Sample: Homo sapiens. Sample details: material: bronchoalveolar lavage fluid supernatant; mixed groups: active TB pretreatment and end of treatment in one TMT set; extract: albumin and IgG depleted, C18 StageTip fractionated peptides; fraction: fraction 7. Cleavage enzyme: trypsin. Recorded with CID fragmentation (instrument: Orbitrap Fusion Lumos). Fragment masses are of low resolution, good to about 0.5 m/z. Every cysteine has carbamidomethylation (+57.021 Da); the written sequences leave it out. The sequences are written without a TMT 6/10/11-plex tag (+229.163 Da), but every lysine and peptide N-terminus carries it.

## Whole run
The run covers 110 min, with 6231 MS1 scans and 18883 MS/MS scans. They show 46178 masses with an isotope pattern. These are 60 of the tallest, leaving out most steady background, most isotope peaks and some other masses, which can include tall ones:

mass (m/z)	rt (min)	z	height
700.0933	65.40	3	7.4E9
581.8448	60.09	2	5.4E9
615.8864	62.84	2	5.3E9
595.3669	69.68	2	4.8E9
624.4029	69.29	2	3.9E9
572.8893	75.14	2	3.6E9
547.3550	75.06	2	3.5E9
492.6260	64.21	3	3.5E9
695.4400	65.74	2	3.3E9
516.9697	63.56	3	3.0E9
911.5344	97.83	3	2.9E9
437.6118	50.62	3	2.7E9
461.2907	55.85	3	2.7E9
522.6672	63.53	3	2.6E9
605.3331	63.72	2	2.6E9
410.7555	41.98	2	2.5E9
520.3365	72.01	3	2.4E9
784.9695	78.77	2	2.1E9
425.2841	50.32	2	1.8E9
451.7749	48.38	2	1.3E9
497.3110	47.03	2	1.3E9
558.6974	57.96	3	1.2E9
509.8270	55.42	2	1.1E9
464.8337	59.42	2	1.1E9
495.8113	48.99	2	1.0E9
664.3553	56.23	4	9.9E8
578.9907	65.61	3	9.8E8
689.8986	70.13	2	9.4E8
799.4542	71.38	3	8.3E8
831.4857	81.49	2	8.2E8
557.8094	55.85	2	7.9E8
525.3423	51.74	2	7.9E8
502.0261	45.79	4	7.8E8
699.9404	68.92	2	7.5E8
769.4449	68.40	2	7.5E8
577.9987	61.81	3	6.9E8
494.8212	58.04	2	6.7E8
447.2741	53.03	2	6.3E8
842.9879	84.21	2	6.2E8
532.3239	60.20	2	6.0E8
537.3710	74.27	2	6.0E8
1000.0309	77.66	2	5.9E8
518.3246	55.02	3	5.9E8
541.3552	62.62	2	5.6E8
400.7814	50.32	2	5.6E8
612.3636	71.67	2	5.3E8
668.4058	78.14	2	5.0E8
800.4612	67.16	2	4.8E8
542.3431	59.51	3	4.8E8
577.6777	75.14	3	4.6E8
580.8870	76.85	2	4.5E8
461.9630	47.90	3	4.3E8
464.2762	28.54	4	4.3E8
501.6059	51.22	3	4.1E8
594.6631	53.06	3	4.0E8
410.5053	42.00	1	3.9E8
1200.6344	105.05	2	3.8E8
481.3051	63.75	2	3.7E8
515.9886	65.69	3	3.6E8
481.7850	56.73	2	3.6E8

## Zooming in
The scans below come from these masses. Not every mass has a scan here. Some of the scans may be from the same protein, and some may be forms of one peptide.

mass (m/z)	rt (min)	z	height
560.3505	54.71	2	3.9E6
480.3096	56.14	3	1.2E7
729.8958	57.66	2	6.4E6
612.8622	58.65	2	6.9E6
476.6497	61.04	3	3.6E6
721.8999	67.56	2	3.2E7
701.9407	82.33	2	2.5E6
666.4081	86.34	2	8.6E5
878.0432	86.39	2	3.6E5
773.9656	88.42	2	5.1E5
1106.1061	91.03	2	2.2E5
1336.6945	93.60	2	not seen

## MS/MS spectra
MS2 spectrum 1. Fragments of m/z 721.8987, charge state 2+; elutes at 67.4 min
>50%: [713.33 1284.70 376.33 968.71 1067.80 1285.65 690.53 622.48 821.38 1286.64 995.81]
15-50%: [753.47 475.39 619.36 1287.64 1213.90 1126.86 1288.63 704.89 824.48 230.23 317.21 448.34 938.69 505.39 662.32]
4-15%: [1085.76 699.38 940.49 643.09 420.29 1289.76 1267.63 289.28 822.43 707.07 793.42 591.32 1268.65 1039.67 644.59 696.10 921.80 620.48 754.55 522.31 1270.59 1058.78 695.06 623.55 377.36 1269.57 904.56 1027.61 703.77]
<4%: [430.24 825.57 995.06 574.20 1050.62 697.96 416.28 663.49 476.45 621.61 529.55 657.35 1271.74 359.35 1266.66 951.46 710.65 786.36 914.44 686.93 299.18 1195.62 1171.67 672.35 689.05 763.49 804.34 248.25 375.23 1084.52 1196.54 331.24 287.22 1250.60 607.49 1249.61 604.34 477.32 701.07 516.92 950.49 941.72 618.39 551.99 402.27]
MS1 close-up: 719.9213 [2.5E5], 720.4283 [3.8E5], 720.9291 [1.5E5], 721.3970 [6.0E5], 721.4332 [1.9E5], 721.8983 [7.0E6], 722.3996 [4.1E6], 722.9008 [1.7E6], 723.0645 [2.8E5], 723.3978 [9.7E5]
Candidate sequences:
1) SMGNAMFVK (firm)
Assignments: precursor-H2O++ 713.33 | y1 376.33 | b7 968.71 | b8 1067.80 | b5 690.53 | y3 622.48 | b6 821.38 | y7 995.81 | y4 753.47 | y2 475.39 | b4 619.36 | y8 1126.86 | y5 824.48 | b1 317.21 | b2 448.34 | y6 938.69 | b3 505.39 | a7 940.49 | a2 420.29 | a1 289.28 | b6 13C 822.43 | a6 793.42 | b4 13C 620.48 | y4 13C 754.55 | y3 13C 623.55 | b2-H2O 430.24 | y5 13C 825.57 | b8-NH3 1050.62 | y2 13C 476.45 | y1-NH3 359.35 | b7-NH3 951.46 | b5-H2O 672.35 | b6-NH3 804.34 | b7-H2O 950.49

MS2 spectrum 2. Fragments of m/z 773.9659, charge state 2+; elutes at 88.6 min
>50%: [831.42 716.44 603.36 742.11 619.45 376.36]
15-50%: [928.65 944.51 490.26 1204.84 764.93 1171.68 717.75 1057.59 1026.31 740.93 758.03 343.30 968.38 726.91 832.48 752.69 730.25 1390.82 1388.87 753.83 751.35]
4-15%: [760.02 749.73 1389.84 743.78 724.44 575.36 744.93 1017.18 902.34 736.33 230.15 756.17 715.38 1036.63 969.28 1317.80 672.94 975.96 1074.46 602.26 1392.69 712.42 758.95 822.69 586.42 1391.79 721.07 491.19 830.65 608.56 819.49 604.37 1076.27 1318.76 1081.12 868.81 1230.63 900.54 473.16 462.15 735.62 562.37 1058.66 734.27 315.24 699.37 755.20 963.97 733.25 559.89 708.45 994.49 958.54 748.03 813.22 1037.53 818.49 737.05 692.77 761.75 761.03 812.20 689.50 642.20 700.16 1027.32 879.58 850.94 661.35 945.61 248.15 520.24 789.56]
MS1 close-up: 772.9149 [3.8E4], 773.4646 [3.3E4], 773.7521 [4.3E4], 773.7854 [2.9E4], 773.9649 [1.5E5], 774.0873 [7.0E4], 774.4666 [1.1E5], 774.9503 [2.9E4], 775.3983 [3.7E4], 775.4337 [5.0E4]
Candidate sequences:
1) LFILPDQDK (firm)
Assignments: y5 831.42 | b4 716.44 | b3 603.36 | y3 619.45 | y1 376.36 | b6 928.65 | y6 944.51 | b2 490.26 | y8 1204.84 | precursor-H2O++ 764.93 | b8 1171.68 | y7 1057.59 | b1 343.30 | y5 13C 832.48 | a3 575.36 | b3 13C 604.37 | a6 900.54 | y7 13C 1058.66 | a1 315.24 | y6 13C 945.61

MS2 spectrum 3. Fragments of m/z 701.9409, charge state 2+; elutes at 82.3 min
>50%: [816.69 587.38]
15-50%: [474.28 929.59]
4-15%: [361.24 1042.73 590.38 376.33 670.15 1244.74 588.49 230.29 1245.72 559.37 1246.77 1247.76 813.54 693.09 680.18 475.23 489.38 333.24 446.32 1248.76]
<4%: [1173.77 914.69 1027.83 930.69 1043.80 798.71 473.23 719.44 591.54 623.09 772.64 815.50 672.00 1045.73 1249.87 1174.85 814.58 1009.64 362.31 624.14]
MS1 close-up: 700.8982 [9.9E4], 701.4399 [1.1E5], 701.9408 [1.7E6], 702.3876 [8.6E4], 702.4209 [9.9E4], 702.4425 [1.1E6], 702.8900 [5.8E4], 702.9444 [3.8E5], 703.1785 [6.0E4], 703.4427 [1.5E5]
Candidate sequences:
1) MLLPETLK (firm)
Assignments: y5 816.69 | b3 587.38 | b2 474.28 | y6 929.59 | b1 361.24 | y7 1042.73 | y3 590.38 | y1 376.33 | b3 13C 588.49 | a3 559.37 | b5 813.54 | precursor-H2O++ 693.09 | b2 13C 475.23 | y2 489.38 | a1 333.24 | a2 446.32 | b6 914.69 | y6 13C 930.69 | y7 13C 1043.80 | y3 13C 591.54 | b5 13C 814.58 | b7-H2O 1009.64 | b1 13C 362.31

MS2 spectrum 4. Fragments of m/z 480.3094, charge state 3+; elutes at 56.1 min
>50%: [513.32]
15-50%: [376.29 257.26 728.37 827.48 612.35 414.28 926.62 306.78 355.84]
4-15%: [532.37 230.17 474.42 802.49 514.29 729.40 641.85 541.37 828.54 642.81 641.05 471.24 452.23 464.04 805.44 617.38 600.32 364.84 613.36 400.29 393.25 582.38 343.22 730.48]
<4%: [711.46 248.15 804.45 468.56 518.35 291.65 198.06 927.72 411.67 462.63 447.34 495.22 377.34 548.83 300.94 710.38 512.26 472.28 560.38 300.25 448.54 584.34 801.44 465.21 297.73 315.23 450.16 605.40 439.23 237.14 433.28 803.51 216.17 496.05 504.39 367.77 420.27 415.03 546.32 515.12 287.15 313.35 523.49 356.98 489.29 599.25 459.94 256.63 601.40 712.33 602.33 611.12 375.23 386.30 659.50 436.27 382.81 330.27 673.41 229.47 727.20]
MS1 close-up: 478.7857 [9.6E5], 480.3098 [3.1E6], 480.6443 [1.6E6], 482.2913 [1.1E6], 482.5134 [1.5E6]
Candidate sequences:
1) LAVSQVVHK (firm)
Assignments: y2 or b3 513.32 | y1 376.29 | y2++ or b3++ 257.26 | b5 728.37 | b6 827.48 | y3 612.35 | b2 or b6++ 414.28 | b7 or y6 926.62 | y3++ 306.78 | b5-H2O++ 355.84 | b8++ 532.37 | precursor-H2O+++ 474.42 | b5 13C 729.40 | b6 13C 828.54 | b4 600.32 | y3 13C 613.36 | b4-H2O 582.38 | b1 343.22 | y4 711.46 | y1 13C 377.34 | y8++ 548.83 | b5-H2O 710.38 | a1 315.23 | b4 13C 601.40 | y4 13C 712.33

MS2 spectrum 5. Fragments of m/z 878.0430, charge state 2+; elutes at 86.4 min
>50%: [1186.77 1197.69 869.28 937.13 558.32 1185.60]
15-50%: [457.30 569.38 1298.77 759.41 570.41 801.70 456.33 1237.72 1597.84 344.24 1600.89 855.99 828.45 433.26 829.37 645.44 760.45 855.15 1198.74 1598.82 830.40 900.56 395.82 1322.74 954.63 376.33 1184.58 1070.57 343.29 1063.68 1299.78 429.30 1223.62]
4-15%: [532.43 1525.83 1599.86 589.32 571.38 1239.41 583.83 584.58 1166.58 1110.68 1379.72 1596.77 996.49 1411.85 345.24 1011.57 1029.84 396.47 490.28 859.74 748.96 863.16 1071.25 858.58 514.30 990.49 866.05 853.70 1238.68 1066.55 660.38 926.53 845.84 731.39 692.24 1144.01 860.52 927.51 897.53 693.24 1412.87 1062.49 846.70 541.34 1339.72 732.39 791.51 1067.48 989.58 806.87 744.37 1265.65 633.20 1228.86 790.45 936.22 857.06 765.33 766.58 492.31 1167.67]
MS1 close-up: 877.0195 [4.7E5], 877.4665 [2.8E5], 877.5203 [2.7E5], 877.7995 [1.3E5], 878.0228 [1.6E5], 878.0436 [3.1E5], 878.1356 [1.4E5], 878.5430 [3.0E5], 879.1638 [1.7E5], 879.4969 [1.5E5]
Candidate sequences:
1) NITPAEVGVLVGK (firm)
Assignments: y10 1197.69 | precursor-H2O++ 869.28 | b3 558.32 | b2 457.30 | y11 1298.77 | y6 801.70 | b1 344.24 | y2 433.26 | y4 645.44 | y10 13C 1198.74 | y7 900.56 | b11 1322.74 | b7 954.63 | y1 376.33 | y11 13C 1299.78 | a2 429.30 | b10 1223.62 | y3 532.43 | b9 1110.68 | b12 1379.72 | y12 1411.85 | b8 1011.57 | y3-H2O 514.30 | a7 926.53 | y12 13C 1412.87 | b3-NH3 541.34 | y5 744.37

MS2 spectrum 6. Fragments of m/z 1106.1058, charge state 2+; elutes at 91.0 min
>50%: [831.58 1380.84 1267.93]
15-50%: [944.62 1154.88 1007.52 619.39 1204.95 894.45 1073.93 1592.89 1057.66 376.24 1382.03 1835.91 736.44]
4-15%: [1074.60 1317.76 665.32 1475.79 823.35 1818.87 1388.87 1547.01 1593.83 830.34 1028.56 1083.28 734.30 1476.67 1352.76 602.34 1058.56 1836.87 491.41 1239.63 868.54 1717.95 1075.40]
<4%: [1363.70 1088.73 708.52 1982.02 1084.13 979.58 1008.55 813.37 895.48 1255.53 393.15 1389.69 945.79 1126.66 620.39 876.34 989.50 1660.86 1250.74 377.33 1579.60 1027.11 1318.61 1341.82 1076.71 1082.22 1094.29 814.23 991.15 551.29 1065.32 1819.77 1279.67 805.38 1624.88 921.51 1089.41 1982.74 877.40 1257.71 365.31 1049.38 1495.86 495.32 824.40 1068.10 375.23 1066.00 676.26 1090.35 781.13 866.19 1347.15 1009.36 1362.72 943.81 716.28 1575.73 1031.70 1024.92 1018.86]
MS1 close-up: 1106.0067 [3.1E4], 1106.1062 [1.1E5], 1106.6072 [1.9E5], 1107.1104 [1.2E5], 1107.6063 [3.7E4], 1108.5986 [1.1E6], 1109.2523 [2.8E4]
Against scan 2, this peptide measures about 664.28 Da heavier. Recurring here: that scan's y1, y3, y5, y6, y7 and y8. Shifted by that mass: scan 2's b1 to 1007.52 (b8 here), b2 to 1154.88 (b9 here), b3 to 1267.93 (b10 here), b4 to 1380.84 (b11 here), b6 to 1592.89 (b13 here).
Candidate sequences:
1) YTGNASALFILPDQDK (firm)
Assignments: y5 831.58 | b11 1380.84 | b10 1267.93 | y6 944.62 | b9 1154.88 | b8 1007.52 | y3 619.39 | y8 1204.95 | b7 894.45 | b13 1592.89 | y7 1057.66 | y1 376.24 | b11 13C 1382.03 | b15 1835.91 | b5 736.44 | y9 1317.76 | b4 665.32 | y11 1475.79 | b6 823.35 | y10 1388.87 | y12 1547.01 | b13 13C 1593.83 | y4 734.30 | y11 13C 1476.67 | a11 1352.76 | y3-NH3 602.34 | y7 13C 1058.56 | b15 13C 1836.87 | y2 491.41 | y14 1717.95 | b11-NH3 1363.70 | a5 708.52 | a8 979.58 | b8 13C 1008.55 | y5-H2O 813.37 | b7 13C 895.48 | b1 393.15 | y10 13C 1389.69 | y6 13C 945.79 | a9 1126.66 | y3 13C 620.39 | b7-H2O 876.34 | b8-H2O 989.50 | y13 1660.86 | b10-NH3 1250.74 | y1 13C 377.33 | y9 13C 1318.61 | y5-H2O 13C 814.23 | b6 13C 824.40

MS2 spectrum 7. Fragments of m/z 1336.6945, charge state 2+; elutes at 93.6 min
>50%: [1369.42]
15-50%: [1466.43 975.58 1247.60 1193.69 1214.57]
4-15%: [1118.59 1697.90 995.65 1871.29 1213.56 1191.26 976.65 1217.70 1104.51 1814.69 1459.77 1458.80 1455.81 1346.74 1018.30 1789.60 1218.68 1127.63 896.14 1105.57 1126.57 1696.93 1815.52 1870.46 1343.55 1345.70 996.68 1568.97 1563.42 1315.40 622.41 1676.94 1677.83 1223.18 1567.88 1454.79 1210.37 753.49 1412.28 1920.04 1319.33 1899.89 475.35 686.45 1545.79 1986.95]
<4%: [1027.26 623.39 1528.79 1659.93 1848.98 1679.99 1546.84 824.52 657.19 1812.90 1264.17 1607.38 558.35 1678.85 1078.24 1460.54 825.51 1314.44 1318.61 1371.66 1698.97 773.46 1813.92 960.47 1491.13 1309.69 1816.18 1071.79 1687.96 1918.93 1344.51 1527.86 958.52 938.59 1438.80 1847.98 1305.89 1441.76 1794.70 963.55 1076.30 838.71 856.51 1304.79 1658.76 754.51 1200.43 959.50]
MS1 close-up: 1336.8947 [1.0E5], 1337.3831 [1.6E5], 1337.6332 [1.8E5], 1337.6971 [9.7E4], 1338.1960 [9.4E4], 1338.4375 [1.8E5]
Candidate sequences:
1) TLNQSSDELQLSMGNAMFVK isolated at M+1 (good)
2) TLNQSSDELQLSMGN[Deamidated]AMFVK (speculative)
A deamidated peptide is hard to tell from a heavier isotope of the unmodified one.
Assignments for the leading candidate: b7 975.58 | y7 995.65 | y9 1213.56 | b7 13C 976.65 | b9 1217.70 | b8 1104.51 | b11 13C 1459.77 | b11 1458.80 | b9 13C 1218.68 | b8 13C 1105.57 | y8 1126.57 | y13 1696.93 | b10 1345.70 | y7 13C 996.68 | y12 13C 1568.97 | y3 622.41 | b13 1676.94 | b13 13C 1677.83 | y12 1567.88 | y11 1454.79 | y4 753.49 | y2 475.35 | b4 686.45 | b12 1545.79 | b12-NH3 1528.79 | b13-NH3 1659.93 | b12 13C 1546.84 | y5 824.52 | b3 558.35 | b5 773.46 | y10-NH3 1309.69 | b16 1918.93 | b12-H2O 1527.86 | b7-NH3 958.52 | y6 938.59 | b15 1847.98 | b11-NH3 1441.76 | y4 13C 754.51

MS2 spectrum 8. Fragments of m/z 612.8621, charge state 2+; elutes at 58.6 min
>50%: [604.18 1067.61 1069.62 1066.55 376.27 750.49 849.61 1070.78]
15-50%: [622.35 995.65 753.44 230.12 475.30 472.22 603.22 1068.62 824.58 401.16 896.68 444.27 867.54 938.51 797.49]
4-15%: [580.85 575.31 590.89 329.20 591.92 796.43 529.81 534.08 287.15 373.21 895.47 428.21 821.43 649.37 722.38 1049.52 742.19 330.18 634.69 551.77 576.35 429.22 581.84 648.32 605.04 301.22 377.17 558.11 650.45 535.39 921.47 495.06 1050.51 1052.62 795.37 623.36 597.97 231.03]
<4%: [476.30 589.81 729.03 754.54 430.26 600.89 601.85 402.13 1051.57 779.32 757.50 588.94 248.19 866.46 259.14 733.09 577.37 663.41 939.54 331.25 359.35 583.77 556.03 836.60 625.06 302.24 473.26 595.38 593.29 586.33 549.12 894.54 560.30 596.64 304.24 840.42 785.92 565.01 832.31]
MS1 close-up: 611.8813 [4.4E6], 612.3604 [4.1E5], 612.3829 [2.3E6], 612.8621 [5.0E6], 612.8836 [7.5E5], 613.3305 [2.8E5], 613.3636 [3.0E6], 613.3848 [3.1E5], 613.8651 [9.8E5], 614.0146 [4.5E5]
Relative to scan 1, this peptide measures about 218.07 Da lighter. The peaks in common include scan 1's y1, y2, y3, y4, y5 and y6. Moved by the same mass: that scan's b3 to 287.15 (b1 here), b4 to 401.16 (b2 here), b5 to 472.22 (b3 here), b6 to 603.22 (b4 here), b7 to 750.49 (b5 here).
Candidate sequences:
1) GNAMFVK (firm)
Assignments: precursor-H2O++ 604.18 | y1 376.27 | b5 750.49 | y3 622.35 | y4 753.44 | y2 475.30 | b3 472.22 | b4 603.22 | y5 824.58 | b2 401.16 | a3 444.27 | y6 938.51 | a4 575.31 | b1 287.15 | a2 373.21 | a6 821.43 | a5 722.38 | y6-NH3 921.47 | y3 13C 623.36 | y2 13C 476.30 | y4 13C 754.54 | b2 13C 402.13 | a1 259.14 | y6 13C 939.54 | b3 13C 473.26 | b4-NH3 586.33 | b6-NH3 832.31

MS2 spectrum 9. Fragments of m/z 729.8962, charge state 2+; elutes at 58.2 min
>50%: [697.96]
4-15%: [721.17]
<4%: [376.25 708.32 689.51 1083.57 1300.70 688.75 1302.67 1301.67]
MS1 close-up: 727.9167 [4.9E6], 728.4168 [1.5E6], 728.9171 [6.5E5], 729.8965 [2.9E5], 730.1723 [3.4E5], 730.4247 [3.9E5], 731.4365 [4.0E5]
Candidate sequences:
1) SMGNAM[Oxidation]FVK (speculative)
2) SM[Oxidation]GNAMFVK (speculative)
These differ only in where the modification sits.
Assignments for the leading candidate: precursor-H2O++ 721.17 | y1 376.25 | b8 1083.57

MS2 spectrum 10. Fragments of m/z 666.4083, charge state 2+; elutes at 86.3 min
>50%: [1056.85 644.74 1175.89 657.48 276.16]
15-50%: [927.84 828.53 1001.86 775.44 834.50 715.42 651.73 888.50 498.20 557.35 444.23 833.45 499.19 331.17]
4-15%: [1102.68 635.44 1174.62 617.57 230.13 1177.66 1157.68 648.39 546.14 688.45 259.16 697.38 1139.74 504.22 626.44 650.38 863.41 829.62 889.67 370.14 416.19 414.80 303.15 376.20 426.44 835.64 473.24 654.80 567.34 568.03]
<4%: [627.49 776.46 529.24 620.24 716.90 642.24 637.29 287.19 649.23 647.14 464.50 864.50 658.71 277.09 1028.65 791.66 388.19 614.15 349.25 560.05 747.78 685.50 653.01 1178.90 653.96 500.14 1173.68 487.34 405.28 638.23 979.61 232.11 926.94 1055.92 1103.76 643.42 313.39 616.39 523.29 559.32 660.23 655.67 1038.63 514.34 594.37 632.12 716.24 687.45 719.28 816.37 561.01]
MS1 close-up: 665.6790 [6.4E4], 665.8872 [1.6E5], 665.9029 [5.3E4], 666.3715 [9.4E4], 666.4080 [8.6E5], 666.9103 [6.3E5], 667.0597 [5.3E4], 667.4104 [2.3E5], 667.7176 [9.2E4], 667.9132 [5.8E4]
Candidate sequences:
1) TLLSALVETR (firm)
Assignments: precursor-H2O++ 657.48 | y2 276.16 | b6 828.53 | y7 775.44 | b5 715.42 | y8 888.50 | b3 557.35 | b2 444.23 | b1 331.17 | b9 1157.68 | y6 688.45 | y2-NH3 259.16 | b5-H2O 697.38 | b9-H2O 1139.74 | y4 504.22 | b4-H2O 626.44 | b6 13C 829.62 | y8 13C 889.67 | a1 303.15 | y7 13C 776.46 | a8 1028.65 | y3 405.28 | a4 616.39 | b8-H2O 1038.63 | b5 13C 716.24 | a5 687.45

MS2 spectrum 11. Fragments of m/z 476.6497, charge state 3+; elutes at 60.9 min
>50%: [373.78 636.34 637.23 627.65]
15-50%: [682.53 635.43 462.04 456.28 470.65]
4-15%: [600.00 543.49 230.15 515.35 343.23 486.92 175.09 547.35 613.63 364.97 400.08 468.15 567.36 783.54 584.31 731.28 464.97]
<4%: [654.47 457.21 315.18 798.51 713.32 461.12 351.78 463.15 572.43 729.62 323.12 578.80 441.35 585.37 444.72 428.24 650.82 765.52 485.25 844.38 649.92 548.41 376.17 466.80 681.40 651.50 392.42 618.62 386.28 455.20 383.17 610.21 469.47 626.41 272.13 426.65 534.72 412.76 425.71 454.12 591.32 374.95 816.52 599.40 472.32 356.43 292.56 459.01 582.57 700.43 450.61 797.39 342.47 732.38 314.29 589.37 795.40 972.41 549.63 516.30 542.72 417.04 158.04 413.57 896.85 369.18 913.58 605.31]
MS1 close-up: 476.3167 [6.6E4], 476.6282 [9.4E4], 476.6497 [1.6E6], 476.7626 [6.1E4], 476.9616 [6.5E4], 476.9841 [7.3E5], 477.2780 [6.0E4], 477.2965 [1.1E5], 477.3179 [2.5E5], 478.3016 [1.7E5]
Candidate sequences:
1) LLPETLKR (firm)
Assignments: y4++ 373.78 | b7++ 627.65 | b4 682.53 | b2 456.28 | precursor-H2O+++ 470.65 | y7++ 543.49 | y2-NH3 515.35 | b1 343.23 | y6++ 486.92 | y1 175.09 | b5 783.54 | b2 13C 457.21 | a1 315.18 | a2 428.24 | y2-NH3 13C 516.30

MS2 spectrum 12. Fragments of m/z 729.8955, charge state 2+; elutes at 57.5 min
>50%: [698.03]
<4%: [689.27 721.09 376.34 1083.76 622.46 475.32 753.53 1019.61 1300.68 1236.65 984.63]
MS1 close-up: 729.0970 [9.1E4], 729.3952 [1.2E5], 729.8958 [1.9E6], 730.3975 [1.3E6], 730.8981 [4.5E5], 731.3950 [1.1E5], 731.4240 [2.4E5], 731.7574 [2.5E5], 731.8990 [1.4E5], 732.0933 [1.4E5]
Relative to scan 1, the neutral mass is about 15.99 Da heavier. Recurring here: scan 1's y1, y2 and y3. Shifted by that mass: scan 1's b7 to 984.63.
Candidate sequences:
1) SM[Oxidation]GNAMFVK (good)
Assignments: b5-NH3 689.27 | precursor-H2O++ 721.09 | y1 376.34 | y3 622.46 | y2 475.32 | b7 984.63

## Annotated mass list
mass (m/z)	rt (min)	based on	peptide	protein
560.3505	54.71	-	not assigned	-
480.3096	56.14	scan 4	LAVSQVVHK	SERPINA3
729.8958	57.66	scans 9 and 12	SM[Oxidation]GNAMFVK	SERPINA3
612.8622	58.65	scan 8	GNAMFVK	SERPINA3
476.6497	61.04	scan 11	LLPETLKR	SERPINA3
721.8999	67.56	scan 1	SMGNAMFVK	SERPINA3
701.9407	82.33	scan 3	MLLPETLK	SERPINA3
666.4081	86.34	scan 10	TLLSALVETR	SERPINA3
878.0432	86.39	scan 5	NITPAEVGVLVGK	PFN1
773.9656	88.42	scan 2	LFILPDQDK	SERPINA3
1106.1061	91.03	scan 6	YTGNASALFILPDQDK	SERPINA3
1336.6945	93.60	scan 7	TLNQSSDELQLSMGNAMFVK isolated at M+1	SERPINA3

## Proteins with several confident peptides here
- Scans 1, 2, 3, 4, 6, 7, 8, 10, 11 and 12: 9 peptides of Alpha-1-antichymotrypsin (SERPINA3, P01011). These scans cover residues 125-144, 268-283, 290-298, 352-360 and 381-390 of its 423 residues. Scan 9 may belong here too.